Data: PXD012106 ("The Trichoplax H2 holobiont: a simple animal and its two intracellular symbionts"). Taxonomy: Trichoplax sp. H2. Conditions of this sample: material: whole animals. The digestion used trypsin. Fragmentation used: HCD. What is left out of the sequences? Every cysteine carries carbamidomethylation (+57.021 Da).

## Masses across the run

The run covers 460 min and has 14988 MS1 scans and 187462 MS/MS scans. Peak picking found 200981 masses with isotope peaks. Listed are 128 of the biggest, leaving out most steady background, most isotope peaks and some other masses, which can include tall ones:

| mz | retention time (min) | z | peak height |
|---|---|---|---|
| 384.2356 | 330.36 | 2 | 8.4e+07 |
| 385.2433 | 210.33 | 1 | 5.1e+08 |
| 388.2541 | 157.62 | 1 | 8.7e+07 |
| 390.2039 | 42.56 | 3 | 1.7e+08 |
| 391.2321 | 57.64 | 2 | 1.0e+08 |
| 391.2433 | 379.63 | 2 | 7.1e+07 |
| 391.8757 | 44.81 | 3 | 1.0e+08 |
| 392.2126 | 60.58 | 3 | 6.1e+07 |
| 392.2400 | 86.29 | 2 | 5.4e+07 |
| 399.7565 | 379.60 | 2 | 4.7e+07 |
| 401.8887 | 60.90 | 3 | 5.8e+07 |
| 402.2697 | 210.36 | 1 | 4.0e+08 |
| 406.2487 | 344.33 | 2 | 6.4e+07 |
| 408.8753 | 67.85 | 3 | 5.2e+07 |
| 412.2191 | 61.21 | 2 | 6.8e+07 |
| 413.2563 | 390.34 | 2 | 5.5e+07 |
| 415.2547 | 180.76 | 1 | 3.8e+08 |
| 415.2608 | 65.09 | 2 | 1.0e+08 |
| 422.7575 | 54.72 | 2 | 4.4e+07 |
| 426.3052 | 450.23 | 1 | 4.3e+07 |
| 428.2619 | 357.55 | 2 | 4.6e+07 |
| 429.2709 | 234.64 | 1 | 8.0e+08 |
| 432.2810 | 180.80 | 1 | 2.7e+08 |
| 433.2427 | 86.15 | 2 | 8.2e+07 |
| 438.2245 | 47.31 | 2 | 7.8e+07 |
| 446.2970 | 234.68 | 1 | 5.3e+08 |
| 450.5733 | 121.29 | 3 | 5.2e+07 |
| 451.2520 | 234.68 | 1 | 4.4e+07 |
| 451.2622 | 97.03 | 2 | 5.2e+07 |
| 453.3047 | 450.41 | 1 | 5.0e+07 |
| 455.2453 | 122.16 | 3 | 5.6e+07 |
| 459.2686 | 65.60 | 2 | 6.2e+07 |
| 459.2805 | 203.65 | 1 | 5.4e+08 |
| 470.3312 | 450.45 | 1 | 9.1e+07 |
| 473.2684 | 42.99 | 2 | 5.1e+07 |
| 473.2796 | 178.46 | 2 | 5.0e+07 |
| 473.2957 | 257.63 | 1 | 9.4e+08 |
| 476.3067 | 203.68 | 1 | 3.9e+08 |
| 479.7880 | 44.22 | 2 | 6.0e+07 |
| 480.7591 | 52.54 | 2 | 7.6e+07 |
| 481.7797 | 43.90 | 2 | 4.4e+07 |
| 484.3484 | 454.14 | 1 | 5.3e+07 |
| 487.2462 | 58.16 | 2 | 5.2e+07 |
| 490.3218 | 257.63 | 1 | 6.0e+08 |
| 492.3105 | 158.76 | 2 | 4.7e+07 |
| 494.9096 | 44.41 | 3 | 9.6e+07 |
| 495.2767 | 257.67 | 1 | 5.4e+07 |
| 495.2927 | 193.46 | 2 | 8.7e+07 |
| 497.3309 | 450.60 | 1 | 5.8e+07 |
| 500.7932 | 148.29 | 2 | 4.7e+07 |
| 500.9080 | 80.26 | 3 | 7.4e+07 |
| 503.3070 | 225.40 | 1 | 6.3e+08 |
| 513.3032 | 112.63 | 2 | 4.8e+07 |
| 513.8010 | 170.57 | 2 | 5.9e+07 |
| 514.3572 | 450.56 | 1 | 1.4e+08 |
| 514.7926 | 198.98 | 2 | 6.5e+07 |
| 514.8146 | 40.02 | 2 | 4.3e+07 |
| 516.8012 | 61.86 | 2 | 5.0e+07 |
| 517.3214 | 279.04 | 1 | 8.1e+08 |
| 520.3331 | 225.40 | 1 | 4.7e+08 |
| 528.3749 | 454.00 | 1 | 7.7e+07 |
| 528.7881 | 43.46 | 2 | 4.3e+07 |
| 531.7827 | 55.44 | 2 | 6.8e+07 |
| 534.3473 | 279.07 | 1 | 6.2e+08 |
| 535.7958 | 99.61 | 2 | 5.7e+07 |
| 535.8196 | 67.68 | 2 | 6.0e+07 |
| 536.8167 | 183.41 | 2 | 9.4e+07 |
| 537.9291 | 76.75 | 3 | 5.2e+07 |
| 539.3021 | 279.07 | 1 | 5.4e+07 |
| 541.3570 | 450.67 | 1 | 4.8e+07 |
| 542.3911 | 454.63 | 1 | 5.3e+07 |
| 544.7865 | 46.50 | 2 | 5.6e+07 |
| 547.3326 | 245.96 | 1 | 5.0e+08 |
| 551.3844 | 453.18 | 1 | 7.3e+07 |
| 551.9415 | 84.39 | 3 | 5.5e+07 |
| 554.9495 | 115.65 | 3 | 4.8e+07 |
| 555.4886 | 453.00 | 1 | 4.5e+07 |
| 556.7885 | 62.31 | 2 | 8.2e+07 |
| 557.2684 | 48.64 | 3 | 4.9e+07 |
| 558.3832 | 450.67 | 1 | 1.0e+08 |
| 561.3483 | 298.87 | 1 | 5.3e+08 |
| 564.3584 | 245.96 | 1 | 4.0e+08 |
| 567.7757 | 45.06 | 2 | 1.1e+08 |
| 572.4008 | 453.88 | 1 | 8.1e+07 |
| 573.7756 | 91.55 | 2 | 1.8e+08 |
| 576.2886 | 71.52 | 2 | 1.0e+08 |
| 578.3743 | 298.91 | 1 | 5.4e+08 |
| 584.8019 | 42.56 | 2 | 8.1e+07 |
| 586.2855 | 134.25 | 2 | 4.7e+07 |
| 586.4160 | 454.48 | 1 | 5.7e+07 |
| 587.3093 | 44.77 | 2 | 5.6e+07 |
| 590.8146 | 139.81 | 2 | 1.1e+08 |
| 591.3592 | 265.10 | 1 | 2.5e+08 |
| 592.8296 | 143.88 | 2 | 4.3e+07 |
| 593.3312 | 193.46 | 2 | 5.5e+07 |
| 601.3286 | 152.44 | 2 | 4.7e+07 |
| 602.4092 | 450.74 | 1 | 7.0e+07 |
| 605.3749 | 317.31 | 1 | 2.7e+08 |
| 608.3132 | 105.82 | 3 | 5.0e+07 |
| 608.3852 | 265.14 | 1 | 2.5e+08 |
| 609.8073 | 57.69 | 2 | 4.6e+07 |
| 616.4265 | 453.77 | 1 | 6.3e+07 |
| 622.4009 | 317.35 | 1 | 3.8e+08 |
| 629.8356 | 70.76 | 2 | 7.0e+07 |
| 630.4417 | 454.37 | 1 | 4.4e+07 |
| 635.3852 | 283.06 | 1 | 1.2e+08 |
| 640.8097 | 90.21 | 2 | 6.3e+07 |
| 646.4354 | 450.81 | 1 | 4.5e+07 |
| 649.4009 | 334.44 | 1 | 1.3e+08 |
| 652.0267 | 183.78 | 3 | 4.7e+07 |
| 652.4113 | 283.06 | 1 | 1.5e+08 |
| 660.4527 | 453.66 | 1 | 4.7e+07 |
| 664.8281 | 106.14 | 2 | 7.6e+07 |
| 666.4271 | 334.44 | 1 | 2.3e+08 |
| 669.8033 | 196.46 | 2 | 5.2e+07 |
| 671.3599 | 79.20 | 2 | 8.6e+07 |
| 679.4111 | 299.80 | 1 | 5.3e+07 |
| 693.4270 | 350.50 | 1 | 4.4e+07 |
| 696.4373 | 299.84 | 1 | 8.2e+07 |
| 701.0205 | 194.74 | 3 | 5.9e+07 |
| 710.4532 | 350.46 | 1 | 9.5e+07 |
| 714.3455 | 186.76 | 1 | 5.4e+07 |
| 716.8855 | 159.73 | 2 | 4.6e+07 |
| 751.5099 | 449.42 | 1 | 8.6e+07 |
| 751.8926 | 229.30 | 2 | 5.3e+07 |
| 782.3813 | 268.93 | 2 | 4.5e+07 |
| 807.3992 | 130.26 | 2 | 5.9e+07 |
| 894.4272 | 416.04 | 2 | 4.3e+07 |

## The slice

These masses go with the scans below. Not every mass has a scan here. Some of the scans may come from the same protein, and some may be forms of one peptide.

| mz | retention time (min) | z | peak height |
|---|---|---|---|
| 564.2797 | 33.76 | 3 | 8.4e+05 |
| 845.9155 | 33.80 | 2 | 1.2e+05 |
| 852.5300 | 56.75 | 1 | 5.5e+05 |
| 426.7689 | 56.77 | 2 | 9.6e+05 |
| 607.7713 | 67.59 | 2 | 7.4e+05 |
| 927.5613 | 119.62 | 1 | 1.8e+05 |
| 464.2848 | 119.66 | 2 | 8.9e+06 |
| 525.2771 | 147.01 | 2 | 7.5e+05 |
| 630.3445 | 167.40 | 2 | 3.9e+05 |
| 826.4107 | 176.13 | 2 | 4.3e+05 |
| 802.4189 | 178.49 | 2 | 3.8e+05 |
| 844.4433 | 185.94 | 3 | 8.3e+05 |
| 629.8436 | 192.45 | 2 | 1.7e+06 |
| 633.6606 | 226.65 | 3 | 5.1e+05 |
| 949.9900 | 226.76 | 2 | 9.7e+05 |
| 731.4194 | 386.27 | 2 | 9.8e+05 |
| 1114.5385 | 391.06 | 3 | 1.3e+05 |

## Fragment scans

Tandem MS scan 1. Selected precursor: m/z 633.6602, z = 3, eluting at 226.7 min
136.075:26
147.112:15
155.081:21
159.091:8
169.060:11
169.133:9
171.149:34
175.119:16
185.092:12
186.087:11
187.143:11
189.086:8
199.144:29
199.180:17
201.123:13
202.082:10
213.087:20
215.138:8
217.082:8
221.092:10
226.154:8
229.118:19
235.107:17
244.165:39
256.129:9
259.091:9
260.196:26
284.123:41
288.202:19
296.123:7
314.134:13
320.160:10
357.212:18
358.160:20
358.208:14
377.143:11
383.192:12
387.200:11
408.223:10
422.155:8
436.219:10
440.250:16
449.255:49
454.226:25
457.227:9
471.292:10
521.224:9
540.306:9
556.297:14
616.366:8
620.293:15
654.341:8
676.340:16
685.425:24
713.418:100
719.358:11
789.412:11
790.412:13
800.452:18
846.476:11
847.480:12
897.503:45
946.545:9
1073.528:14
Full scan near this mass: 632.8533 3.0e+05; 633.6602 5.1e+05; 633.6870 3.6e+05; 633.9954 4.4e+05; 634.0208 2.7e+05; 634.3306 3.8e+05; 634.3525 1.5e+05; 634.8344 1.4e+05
Peptide: VVVEEYPGEPDTLLNPK
ID confidence: secure
From: tRNA-binding domain-containing protein (TRIADDRAFT_20863, B3RNJ1, Trichoplax adhaerens)
Fragment ions:
* 449.26 = y(8)++
* 897.50 = y(8)
* 284.12 = internal PGE
* 244.17 = y(2)
* 171.15 = a(2)
* 199.14 = b(2)
* 136.08 = immonium Y
* 685.43 = y(6)
* 358.16 = internal VEE
* 800.45 = y(7)
* 440.25 = y(8)-H2O++
* 147.11 = y(1)
* 358.21 = y(3)
* 556.30 = b(5)
* 314.13 = internal PDT
* 719.36 = b(6)
* 471.29 = y(4)
* 457.23 = internal VVEE
* 540.31 = internal PDTLL
* 521.22 = internal VEEY
* 654.34 = internal PDTLLN
* 422.16 = internal EEY
* 226.15 = y(2)-H2O
* 296.12 = internal PDT-H2O

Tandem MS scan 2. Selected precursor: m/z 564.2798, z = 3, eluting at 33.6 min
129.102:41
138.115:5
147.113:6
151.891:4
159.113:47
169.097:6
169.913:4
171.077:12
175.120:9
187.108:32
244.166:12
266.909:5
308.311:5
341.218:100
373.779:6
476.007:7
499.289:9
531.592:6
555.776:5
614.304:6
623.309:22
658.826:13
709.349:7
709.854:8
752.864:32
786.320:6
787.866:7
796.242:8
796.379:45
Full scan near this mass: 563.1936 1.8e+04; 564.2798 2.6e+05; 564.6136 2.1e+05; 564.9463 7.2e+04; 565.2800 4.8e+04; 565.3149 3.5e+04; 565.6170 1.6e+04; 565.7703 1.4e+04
Peptide: VSSTATSSNKNDASPPK
ID confidence: secure
From: tRNA-binding domain-containing protein (TRIADDRAFT_20863, B3RNJ1, Trichoplax adhaerens)
Fragment ions:
* 341.22 = y(3)
* 159.11 = a(2)
* 796.38 = y(16)++
* 129.10 = y(1)-H2O
* 187.11 = b(2)
* 752.86 = y(15)++
* 623.31 = y(12)++
* 658.83 = y(13)++
* 244.17 = y(2)
* 499.29 = y(5)
* 709.85 = y(14)++ M+1
* 787.87 = y(16)-NH3++
* 709.35 = y(14)++
* 147.11 = y(1)
* 169.10 = b(2)-H2O

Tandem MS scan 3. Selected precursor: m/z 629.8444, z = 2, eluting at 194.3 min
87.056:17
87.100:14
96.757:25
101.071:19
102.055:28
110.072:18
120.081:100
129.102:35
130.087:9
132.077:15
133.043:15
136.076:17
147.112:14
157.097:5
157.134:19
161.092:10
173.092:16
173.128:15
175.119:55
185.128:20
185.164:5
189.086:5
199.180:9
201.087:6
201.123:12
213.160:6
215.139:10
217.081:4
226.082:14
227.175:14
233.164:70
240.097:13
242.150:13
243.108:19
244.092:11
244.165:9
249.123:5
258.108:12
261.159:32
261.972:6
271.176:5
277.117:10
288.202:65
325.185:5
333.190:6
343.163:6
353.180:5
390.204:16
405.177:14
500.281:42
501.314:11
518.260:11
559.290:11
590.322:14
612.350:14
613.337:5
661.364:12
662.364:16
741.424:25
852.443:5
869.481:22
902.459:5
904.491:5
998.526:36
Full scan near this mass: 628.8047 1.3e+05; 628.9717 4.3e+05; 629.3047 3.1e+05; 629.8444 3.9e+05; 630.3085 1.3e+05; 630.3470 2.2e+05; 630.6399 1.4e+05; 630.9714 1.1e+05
Peptide: IFEQIQPDLR
ID confidence: secure
From: tRNA-binding domain-containing protein (TRIADDRAFT_20863, B3RNJ1, Trichoplax adhaerens)
Fragment ions:
* 120.08 = immonium F
* 233.16 = a(2)
* 288.20 = y(2)
* 175.12 = y(1)
* 500.28 = y(4)
* 998.53 = y(8)
* 261.16 = b(2)
* 102.06 = immonium E
* 741.42 = y(6)
* 869.48 = y(7)
* 101.07 = immonium Q
* 390.20 = b(3)
* 405.18 = internal FEQ
* 242.15 = internal QI
* 240.10 = internal EQ-H2O
* 258.11 = internal EQ
* 518.26 = b(4)
* 277.12 = internal FE
* 249.12 = internal FE-CO
* 271.18 = y(2)-NH3
* 613.34 = b(5)-H2O

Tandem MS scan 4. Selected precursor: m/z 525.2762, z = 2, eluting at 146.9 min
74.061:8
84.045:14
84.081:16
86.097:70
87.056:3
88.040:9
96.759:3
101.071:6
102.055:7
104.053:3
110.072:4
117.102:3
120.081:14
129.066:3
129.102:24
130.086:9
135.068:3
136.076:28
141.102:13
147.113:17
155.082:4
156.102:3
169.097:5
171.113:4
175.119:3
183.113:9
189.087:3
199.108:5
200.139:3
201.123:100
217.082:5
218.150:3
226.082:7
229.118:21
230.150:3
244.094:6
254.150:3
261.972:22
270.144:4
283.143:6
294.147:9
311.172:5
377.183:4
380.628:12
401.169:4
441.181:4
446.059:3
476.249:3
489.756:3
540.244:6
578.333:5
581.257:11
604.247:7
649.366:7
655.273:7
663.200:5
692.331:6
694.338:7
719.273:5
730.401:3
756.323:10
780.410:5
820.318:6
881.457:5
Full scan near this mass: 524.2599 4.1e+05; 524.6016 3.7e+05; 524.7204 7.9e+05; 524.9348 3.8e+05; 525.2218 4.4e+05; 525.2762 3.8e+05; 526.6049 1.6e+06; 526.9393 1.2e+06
Peptide: APTMAGFNIK
ID confidence: secure
From: tRNA-binding domain-containing protein (TRIADDRAFT_20863, B3RNJ1, Trichoplax adhaerens)
Fragment ions:
* 86.10 = immonium L/I
* 129.10 = y(1)-H2O
* 147.11 = y(1)
* 84.08 = immonium K-NH3
* 120.08 = immonium F
* 141.10 = a(2)
* 130.09 = y(1)-NH3
* 74.06 = immonium T
* 649.37 = y(6)
* 780.41 = y(7)
* 881.46 = y(8)
* 578.33 = y(5)
* 169.10 = b(2)
* 270.14 = b(3)
* 489.76 = y(9)++
* 104.05 = immonium M
* 87.06 = immonium N
Likely co-fragmented peptide: DLTDYM[+15.9949]M[+15.9949]K/2 at m/z 524.72, with b(2) 229.12, y(2) 294.15, y(3) 441.18, y(4) 604.25, y(5) 719.27, y(6) 820.32

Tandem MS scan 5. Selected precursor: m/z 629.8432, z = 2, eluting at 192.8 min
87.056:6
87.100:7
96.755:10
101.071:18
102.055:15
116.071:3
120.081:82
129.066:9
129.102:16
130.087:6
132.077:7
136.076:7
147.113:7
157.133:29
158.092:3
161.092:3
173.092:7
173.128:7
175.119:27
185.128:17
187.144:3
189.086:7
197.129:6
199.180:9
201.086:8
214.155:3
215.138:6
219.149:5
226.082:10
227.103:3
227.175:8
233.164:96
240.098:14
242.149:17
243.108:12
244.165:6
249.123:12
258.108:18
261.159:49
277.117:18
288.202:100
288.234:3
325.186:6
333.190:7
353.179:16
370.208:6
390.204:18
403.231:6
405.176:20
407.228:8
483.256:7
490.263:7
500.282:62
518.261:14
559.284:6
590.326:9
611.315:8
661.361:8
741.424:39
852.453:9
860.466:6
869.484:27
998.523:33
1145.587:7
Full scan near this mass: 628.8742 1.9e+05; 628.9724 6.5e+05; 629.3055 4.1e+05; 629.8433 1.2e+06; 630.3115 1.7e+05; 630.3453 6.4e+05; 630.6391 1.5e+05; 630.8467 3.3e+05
The same precursor as scan 3, but 2 min earlier. Shared peaks include that scan's b(3), b(4), y(1), y(2), y(4), y(6), y(7) and y(8).
Peptide: IFEQIQPDLR
ID confidence: secure
From: tRNA-binding domain-containing protein (TRIADDRAFT_20863, B3RNJ1, Trichoplax adhaerens)
Fragment ions:
* 288.20 = y(2)
* 233.16 = a(2)
* 120.08 = immonium F
* 500.28 = y(4)
* 261.16 = b(2)
* 741.42 = y(6)
* 998.52 = y(8)
* 869.48 = y(7)
* 175.12 = y(1)
* 405.18 = internal FEQ
* 258.11 = internal EQ
* 390.20 = b(3)
* 101.07 = immonium Q
* 277.12 = internal FE
* 242.15 = internal QI
* 102.06 = immonium E
* 518.26 = b(4)
* 240.10 = internal EQ-H2O
* 249.12 = internal FE-CO
* 852.45 = y(7)-NH3
* 611.32 = y(5)-NH3
* 483.26 = y(4)-NH3
* 1145.59 = y(9)
* 490.26 = a(4)
* 403.23 = y(3)
* 370.21 = internal QIQ
* 158.09 = y(1)-NH3
* 214.16 = internal QI-CO

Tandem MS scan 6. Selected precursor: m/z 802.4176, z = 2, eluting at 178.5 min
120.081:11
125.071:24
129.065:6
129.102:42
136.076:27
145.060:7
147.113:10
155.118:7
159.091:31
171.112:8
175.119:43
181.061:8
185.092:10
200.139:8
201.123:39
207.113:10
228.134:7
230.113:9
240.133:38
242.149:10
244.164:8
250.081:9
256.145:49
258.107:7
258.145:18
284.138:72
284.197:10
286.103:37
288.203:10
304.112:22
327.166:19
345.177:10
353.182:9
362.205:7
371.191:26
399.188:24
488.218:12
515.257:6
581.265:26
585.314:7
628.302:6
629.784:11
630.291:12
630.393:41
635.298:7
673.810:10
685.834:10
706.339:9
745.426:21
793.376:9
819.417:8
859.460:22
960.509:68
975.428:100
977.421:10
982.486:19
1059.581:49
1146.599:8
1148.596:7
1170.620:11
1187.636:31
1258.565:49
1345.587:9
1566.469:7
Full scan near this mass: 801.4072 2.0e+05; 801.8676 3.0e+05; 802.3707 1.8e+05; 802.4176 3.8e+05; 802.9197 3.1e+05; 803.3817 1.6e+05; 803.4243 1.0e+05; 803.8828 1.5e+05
Peptide: ESSIQVTNDGATILR
ID confidence: secure
From: T-complex protein 1 subunit beta (TRIADDRAFT_61824, B3SC24, Trichoplax adhaerens)
Fragment ions:
* 960.51 = y(9)
* 1059.58 = y(10)
* 175.12 = y(1)
* 630.39 = y(6)
* 286.10 = b(3)-H2O
* 1187.64 = y(11)
* 399.19 = b(4)-H2O
* 859.46 = y(8)
* 304.11 = b(3)
* 745.43 = y(7)
* 1170.62 = y(11)-NH3
* 288.20 = y(2)
* 230.11 = internal GAT
* 585.31 = y(11)-H2O++
Likely co-fragmented peptide: GSLSPWPNSGGICDR/2 at m/z 801.87, with b(2) 145.06, b(3) 258.15, b(4) 345.18, y(9) 975.43, y(11) 1258.57, y(12) 1345.59

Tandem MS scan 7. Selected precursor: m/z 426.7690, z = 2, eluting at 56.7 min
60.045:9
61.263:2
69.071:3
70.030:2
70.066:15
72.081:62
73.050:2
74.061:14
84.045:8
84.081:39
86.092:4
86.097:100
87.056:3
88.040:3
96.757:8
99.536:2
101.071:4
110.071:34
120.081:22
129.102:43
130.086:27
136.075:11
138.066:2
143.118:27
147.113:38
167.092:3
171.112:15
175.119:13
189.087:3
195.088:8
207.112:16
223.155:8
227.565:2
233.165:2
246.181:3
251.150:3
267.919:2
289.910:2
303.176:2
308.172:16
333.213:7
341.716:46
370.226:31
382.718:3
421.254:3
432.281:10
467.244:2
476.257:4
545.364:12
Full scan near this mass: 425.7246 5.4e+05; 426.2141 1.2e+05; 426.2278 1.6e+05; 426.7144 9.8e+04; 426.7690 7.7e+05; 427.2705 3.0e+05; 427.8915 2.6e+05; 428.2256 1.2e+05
Peptide: IGHIVSVK
ID confidence: secure
From: tRNA-binding domain-containing protein (TRIADDRAFT_20863, B3RNJ1, Trichoplax adhaerens)
Fragment ions:
* 86.10 = immonium L/I
* 72.08 = immonium V
* 341.72 = y(6)++
* 129.10 = y(1)-H2O
* 84.08 = immonium K-NH3
* 147.11 = y(1)
* 110.07 = immonium H
* 370.23 = y(7)++
* 143.12 = a(2)
* 130.09 = y(1)-NH3
* 308.17 = b(3)
* 171.11 = b(2)
* 545.36 = y(5)
* 432.28 = y(4)
* 60.05 = immonium S
* 195.09 = internal GH
* 223.16 = internal HI-CO
* 333.21 = y(3)
* 246.18 = y(2)
* 251.15 = internal HI
* 167.09 = internal GH-CO
* 421.25 = b(4)

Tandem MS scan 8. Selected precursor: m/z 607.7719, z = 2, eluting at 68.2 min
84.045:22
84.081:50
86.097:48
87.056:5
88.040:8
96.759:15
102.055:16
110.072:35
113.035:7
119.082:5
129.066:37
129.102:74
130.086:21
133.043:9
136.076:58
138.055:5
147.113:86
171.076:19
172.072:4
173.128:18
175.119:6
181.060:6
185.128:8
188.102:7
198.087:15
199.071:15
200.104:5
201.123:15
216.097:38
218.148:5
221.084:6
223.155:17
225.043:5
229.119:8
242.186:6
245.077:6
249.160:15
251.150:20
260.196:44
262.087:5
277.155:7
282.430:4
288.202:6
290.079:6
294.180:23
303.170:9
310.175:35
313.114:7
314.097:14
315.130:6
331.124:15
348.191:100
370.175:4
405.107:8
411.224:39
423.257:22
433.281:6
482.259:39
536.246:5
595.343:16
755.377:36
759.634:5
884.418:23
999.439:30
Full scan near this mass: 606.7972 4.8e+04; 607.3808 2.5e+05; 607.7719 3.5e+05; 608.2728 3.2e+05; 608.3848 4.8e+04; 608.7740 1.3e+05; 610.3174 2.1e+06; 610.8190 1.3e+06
Peptide: TNDECIATYK
ID confidence: secure
From: tRNA-binding domain-containing protein (TRIADDRAFT_20863, B3RNJ1, Trichoplax adhaerens)
Fragment ions:
* 147.11 = y(1)
* 129.10 = y(1)-H2O
* 136.08 = immonium Y
* 84.08 = immonium K-NH3
* 86.10 = immonium L/I
* 482.26 = y(4)
* 411.22 = y(3)
* 216.10 = b(2)
* 755.38 = y(6)
* 310.18 = y(2)
* 999.44 = y(8)
* 884.42 = y(7)
* 84.05 = immonium E-H2O
* 130.09 = y(1)-NH3
* 102.06 = immonium E
* 595.34 = y(5)
* 198.09 = b(2)-H2O
* 199.07 = b(2)-NH3
* 331.12 = b(3)
* 314.10 = b(3)-NH3
* 133.04 = immonium C(cam)
* 88.04 = immonium D
* 185.13 = internal IA
* 405.11 = internal DEC
* 313.11 = b(3)-H2O
* 188.10 = a(2)
* 290.08 = internal EC
* 245.08 = internal DE
* 87.06 = immonium N
* 262.09 = internal EC-CO

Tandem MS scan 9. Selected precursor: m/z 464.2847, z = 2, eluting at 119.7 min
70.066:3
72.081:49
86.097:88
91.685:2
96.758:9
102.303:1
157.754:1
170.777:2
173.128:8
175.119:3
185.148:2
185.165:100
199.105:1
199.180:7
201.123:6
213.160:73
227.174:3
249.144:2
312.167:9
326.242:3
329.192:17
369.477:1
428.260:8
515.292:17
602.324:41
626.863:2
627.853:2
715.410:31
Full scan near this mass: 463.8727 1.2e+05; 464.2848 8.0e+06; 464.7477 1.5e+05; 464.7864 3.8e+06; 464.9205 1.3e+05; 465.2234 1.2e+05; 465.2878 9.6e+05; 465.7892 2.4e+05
Peptide: VLLSSVPGR
ID confidence: secure
From: T-complex protein 1 subunit beta (TRIADDRAFT_61824, B3SC24, Trichoplax adhaerens)
Fragment ions:
* 185.17 = a(2)
* 86.10 = immonium L/I
* 213.16 = b(2)
* 72.08 = immonium V
* 602.32 = y(6)
* 715.41 = y(7)
* 515.29 = y(5)
* 329.19 = y(3)
* 312.17 = y(3)-NH3
* 173.13 = internal LS-CO
* 428.26 = y(4)
* 199.18 = internal LL-CO
* 201.12 = internal LS
* 175.12 = y(1)
* 227.17 = internal LL
* 326.24 = b(3)
* 70.07 = immonium P
* 249.14 = y(5)-H2O++

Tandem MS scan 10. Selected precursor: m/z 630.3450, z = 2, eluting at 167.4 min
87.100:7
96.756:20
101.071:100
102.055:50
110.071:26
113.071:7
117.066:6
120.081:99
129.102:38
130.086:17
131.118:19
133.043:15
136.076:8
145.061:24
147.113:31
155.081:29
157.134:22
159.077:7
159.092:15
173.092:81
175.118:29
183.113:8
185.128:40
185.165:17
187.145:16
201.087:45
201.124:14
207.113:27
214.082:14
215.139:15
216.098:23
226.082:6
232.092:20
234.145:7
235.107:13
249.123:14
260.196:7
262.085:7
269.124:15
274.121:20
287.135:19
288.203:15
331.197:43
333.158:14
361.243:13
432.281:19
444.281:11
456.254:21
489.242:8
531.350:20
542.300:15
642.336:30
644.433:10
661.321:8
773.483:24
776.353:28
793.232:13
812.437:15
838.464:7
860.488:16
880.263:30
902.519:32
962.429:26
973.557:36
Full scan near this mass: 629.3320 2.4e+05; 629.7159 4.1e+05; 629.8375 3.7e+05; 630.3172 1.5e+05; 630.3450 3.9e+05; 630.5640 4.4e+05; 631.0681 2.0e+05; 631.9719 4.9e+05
Peptide: ASQAEEIVATLK
ID confidence: secure
From: tRNA-binding domain-containing protein (TRIADDRAFT_20863, B3RNJ1, Trichoplax adhaerens)
Fragment ions:
* 101.07 = immonium Q
* 102.06 = immonium E
* 129.10 = y(1)-H2O
* 973.56 = y(9)
* 902.52 = y(8)
* 147.11 = y(1)
* 773.48 = y(7)
* 531.35 = y(5)
* 287.14 = b(3)
* 432.28 = y(4)
* 130.09 = y(1)-NH3
* 542.30 = y(10)-H2O++
* 269.12 = b(3)-H2O
* 361.24 = y(3)
* 644.43 = y(6)
* 159.08 = b(2)
* 260.20 = y(2)

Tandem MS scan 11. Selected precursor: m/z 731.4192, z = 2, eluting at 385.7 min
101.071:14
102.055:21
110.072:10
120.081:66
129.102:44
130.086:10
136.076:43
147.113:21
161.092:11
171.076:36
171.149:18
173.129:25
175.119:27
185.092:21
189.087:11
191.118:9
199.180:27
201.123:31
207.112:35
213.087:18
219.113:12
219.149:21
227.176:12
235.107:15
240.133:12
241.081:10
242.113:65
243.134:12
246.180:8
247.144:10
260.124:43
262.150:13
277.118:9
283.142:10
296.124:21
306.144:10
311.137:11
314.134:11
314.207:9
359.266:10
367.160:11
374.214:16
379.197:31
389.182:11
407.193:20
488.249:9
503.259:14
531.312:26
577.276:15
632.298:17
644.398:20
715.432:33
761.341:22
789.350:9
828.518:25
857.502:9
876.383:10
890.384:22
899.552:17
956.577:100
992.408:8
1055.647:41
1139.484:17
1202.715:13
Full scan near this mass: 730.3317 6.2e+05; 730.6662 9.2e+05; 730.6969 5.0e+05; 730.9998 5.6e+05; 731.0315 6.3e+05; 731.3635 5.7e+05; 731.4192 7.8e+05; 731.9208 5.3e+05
Peptide: TSAFVGAIAIGDLVK
ID confidence: secure
From: T-complex protein 1 subunit beta (TRIADDRAFT_61824, B3SC24, Trichoplax adhaerens)
Fragment ions:
* 956.58 = y(10)
* 120.08 = immonium F
* 242.11 = b(3)-H2O
* 129.10 = y(1)-H2O
* 260.12 = b(3)
* 1055.65 = y(11)
* 171.08 = b(2)-H2O
* 715.43 = y(7)
* 379.20 = a(4)
* 531.31 = y(5)
* 828.52 = y(8)
* 147.11 = y(1)
* 219.15 = internal FV-CO
* 644.40 = y(6)
* 407.19 = b(4)
* 899.55 = y(9)
* 1202.72 = y(12)
* 219.11 = internal AF
* 389.18 = b(4)-H2O
* 189.09 = b(2)
* 161.09 = a(2)
* 247.14 = internal FV
* 306.14 = internal SAF
* 130.09 = y(1)-NH3
* 359.27 = y(3)
* 488.25 = b(5)-H2O
* 191.12 = internal AF-CO
* 246.18 = y(2)

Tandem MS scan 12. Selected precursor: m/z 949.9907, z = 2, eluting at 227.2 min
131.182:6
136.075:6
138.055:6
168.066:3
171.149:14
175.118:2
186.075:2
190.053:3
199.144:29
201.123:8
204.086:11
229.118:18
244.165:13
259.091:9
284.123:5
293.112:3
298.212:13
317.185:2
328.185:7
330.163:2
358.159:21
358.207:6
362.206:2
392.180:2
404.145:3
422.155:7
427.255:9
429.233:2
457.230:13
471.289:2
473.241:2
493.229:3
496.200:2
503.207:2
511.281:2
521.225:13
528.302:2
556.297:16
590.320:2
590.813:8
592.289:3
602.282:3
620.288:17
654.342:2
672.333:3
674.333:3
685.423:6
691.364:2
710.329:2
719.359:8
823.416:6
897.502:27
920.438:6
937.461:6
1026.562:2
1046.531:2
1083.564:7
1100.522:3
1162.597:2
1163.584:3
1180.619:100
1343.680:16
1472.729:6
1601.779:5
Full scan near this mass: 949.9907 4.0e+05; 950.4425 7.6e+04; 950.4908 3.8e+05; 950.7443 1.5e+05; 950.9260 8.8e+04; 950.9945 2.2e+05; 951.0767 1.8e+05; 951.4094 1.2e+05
The same neutral mass as scan 1, at another charge. Recurring here: scan 1's b(2), b(5), b(6), y(2), y(3), y(4), y(6) and y(8).
Peptide: VVVEEYPGEPDTLLNPK
ID confidence: secure
From: tRNA-binding domain-containing protein (TRIADDRAFT_20863, B3RNJ1, Trichoplax adhaerens)
Fragment ions:
* 1180.62 = y(11)
* 199.14 = b(2)
* 897.50 = y(8)
* 358.16 = internal VEE
* 229.12 = internal VE
* 1343.68 = y(12)
* 556.30 = b(5)
* 171.15 = a(2)
* 457.23 = internal VVEE
* 244.17 = y(2)
* 298.21 = b(3)
* 521.23 = internal VEEY
* 259.09 = internal EE
* 427.26 = b(4)
* 590.81 = y(11)++
* 201.12 = internal VE-CO
* 719.36 = b(6)
* 328.19 = internal VVE
* 1083.56 = y(10)
* 422.16 = internal EEY
* 136.08 = immonium Y
* 1472.73 = y(13)
* 358.21 = y(3)
* 685.42 = y(6)
* 1601.78 = y(14)
* 284.12 = internal PGE
* 293.11 = internal EY
* 404.15 = internal EEY-H2O
* 1163.58 = y(11)-NH3
* 691.36 = a(6)
* 528.30 = a(5)
* 654.34 = internal PDTLLN
* 330.16 = internal DTL
* 471.29 = y(4)
* 496.20 = internal PGEPD

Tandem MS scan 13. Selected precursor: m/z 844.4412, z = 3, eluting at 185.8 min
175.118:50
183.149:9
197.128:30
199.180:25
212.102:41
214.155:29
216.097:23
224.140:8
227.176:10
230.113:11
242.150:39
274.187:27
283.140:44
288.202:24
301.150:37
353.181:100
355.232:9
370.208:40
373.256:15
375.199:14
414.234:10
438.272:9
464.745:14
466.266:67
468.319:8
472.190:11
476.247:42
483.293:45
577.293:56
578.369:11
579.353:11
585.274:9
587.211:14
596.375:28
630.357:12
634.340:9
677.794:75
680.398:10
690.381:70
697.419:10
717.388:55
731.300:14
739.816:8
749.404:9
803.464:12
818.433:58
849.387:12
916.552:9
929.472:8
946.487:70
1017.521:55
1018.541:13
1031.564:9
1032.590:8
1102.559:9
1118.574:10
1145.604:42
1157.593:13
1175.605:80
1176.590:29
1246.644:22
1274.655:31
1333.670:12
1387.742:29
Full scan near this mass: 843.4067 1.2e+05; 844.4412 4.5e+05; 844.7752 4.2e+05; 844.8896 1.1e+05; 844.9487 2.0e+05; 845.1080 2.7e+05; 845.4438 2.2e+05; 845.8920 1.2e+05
Peptide: QLQLITSQATNSAGTAQTSQEVVR
ID confidence: secure
From: tRNA-binding domain-containing protein (TRIADDRAFT_20863, B3RNJ1, Trichoplax adhaerens)
Fragment ions:
* 353.18 = b(3)-NH3
* 1175.61 = y(11)
* 946.49 = y(8)
* 466.27 = b(4)-NH3
* 818.43 = y(7)
* 717.39 = y(6)
* 1017.52 = y(9)
* 175.12 = y(1)
* 483.29 = b(4)
* 283.14 = internal QAT-H2O
* 212.10 = internal QT-H2O
* 370.21 = b(3)
* 242.15 = b(2)
* 301.15 = internal QAT
* 214.16 = a(2)
* 596.38 = b(5)
* 274.19 = y(2)
* 199.18 = internal LI-CO
* 216.10 = internal SQ
* 1246.64 = y(12)
* 373.26 = y(3)
* 464.75 = y(8)-H2O++
* 1157.59 = y(11)-H2O
* 1333.67 = y(13)
* 630.36 = y(5)
* 230.11 = internal QT
* 578.37 = b(5)-H2O
* 579.35 = b(5)-NH3
* 680.40 = b(6)-NH3
* 227.18 = internal LI
* 1118.57 = y(10)
* 697.42 = b(6)
* 355.23 = internal LQL
* 224.14 = b(2)-H2O
* 929.47 = y(8)-NH3
* 468.32 = internal LQLI

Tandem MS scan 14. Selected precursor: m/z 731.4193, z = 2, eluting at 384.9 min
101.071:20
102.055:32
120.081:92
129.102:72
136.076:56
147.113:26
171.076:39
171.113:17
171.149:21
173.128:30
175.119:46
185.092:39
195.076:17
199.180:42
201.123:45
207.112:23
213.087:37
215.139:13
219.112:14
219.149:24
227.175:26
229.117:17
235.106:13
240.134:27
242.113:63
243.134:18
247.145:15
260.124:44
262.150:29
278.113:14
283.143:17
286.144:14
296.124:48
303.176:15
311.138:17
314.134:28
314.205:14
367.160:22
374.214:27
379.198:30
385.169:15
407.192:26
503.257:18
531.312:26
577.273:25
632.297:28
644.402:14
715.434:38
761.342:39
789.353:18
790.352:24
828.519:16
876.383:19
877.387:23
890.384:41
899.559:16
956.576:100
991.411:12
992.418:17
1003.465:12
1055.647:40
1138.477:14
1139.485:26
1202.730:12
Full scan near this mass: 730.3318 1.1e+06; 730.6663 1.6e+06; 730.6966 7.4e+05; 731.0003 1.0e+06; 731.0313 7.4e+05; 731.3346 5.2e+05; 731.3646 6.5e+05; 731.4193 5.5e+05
The same precursor as scan 11. Shared peaks include scan 11's y(5), y(6), y(7), y(8), y(9), y(10), y(11) and y(12).
Peptide: TSAFVGAIAIGDLVK
ID confidence: secure
From: T-complex protein 1 subunit beta (TRIADDRAFT_61824, B3SC24, Trichoplax adhaerens)
Fragment ions:
* 956.58 = y(10)
* 120.08 = immonium F
* 129.10 = y(1)-H2O
* 242.11 = b(3)-H2O
* 260.12 = b(3)
* 1055.65 = y(11)
* 171.08 = b(2)-H2O
* 715.43 = y(7)
* 379.20 = a(4)
* 407.19 = b(4)
* 531.31 = y(5)
* 147.11 = y(1)
* 828.52 = y(8)
* 899.56 = y(9)
* 644.40 = y(6)
* 1202.73 = y(12)

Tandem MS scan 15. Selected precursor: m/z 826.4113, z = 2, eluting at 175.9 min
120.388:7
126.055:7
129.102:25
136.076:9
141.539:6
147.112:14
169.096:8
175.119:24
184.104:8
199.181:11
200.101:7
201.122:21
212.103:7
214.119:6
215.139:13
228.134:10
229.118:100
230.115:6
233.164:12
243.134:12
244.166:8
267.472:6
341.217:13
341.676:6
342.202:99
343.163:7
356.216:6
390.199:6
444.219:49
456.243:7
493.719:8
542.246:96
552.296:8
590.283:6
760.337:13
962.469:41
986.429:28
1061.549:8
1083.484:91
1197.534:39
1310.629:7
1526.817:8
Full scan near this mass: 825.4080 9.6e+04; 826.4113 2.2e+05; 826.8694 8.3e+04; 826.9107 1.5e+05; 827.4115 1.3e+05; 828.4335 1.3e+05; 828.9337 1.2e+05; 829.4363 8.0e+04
Peptide: VEIINPPEGCVPGDR
ID confidence: secure
From: tRNA-binding domain-containing protein (TRIADDRAFT_20863, B3RNJ1, Trichoplax adhaerens)
Fragment ions:
* 229.12 = b(2)
* 342.20 = b(3)
* 542.25 = y(10)++
* 1083.48 = y(10)
* 444.22 = y(4)
* 1197.53 = y(11)
* 986.43 = y(9)
* 175.12 = y(1)
* 201.12 = a(2)
* 341.22 = internal IIN
* 215.14 = internal EI-CO
* 760.34 = y(7)
* 243.13 = internal EI
* 228.13 = internal IN
* 552.30 = b(5)-NH3
* 493.72 = y(9)++
* 212.10 = internal NP
* 356.22 = internal EII

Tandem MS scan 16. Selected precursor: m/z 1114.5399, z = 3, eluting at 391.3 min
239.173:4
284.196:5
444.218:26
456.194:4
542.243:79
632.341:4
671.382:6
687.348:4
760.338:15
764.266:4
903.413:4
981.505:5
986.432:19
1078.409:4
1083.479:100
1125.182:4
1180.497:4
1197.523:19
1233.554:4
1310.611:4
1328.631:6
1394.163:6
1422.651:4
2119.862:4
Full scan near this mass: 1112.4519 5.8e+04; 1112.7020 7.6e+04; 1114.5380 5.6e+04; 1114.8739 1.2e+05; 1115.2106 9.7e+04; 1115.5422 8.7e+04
Relative to scan 15, this peptide measures about 1689.79 Da heavier. Shared peaks include scan 15's y(4), y(7), y(9), y(10), y(10)++ and y(11).
Peptide: GILSQGMIMCASSPEKVEIINPPEGCVPGDR
ID confidence: probable
From: tRNA-binding domain-containing protein (TRIADDRAFT_20863, B3RNJ1, Trichoplax adhaerens)
Fragment ions:
* 1083.48 = y(10)
* 542.24 = y(10)++
* 444.22 = y(4)
* 986.43 = y(9)
* 1197.52 = y(11)
* 760.34 = y(7)
* 284.20 = b(3)
* 1310.61 = y(12)
* 1180.50 = y(11)-NH3
* 687.35 = b(7)

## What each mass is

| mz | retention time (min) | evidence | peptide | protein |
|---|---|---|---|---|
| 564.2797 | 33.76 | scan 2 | VSSTATSSNKNDASPPK | tRNA-binding domain-containing protein (B3RNJ1) |
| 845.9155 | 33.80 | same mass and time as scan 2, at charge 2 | VSSTATSSNKNDASPPK | tRNA-binding domain-containing protein (B3RNJ1) |
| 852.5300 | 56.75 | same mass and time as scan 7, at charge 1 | IGHIVSVK | tRNA-binding domain-containing protein (B3RNJ1) |
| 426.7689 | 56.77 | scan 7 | IGHIVSVK | tRNA-binding domain-containing protein (B3RNJ1) |
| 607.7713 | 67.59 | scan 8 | TNDECIATYK | tRNA-binding domain-containing protein (B3RNJ1) |
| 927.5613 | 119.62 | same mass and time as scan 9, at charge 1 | VLLSSVPGR | T-complex protein 1 subunit beta (B3SC24) |
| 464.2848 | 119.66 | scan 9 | VLLSSVPGR | T-complex protein 1 subunit beta (B3SC24) |
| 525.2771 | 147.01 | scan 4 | APTMAGFNIK | tRNA-binding domain-containing protein (B3RNJ1) |
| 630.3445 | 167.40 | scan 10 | ASQAEEIVATLK | tRNA-binding domain-containing protein (B3RNJ1) |
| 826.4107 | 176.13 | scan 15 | VEIINPPEGCVPGDR | tRNA-binding domain-containing protein (B3RNJ1) |
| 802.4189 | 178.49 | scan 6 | ESSIQVTNDGATILR | T-complex protein 1 subunit beta (B3SC24) |
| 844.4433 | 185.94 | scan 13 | QLQLITSQATNSAGTAQTSQEVVR | tRNA-binding domain-containing protein (B3RNJ1) |
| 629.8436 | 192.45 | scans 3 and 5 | IFEQIQPDLR | tRNA-binding domain-containing protein (B3RNJ1) |
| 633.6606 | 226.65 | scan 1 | VVVEEYPGEPDTLLNPK | tRNA-binding domain-containing protein (B3RNJ1) |
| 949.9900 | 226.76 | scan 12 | VVVEEYPGEPDTLLNPK | tRNA-binding domain-containing protein (B3RNJ1) |
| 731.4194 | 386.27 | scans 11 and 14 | TSAFVGAIAIGDLVK | T-complex protein 1 subunit beta (B3SC24) |
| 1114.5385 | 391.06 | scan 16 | GILSQGMIMCASSPEKVEIINPPEGCVPGDR | tRNA-binding domain-containing protein (B3RNJ1) |

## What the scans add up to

- Scans 1, 2, 3, 4, 5, 7, 8, 10, 12, 13, 15 and 16: 10 peptides of tRNA-binding domain-containing protein (TRIADDRAFT_20863, B3RNJ1, Trichoplax adhaerens). These scans cover residues 13-24, 26-49, 85-101, 153-160, 214-261, 264-283 and 297-306 of its 306 residues.
- Scans 6, 9, 11 and 14: 3 peptides of T-complex protein 1 subunit beta (TRIADDRAFT_61824, B3SC24, Trichoplax adhaerens). These scans cover residues 39-53 and 64-87 of its 593 residues.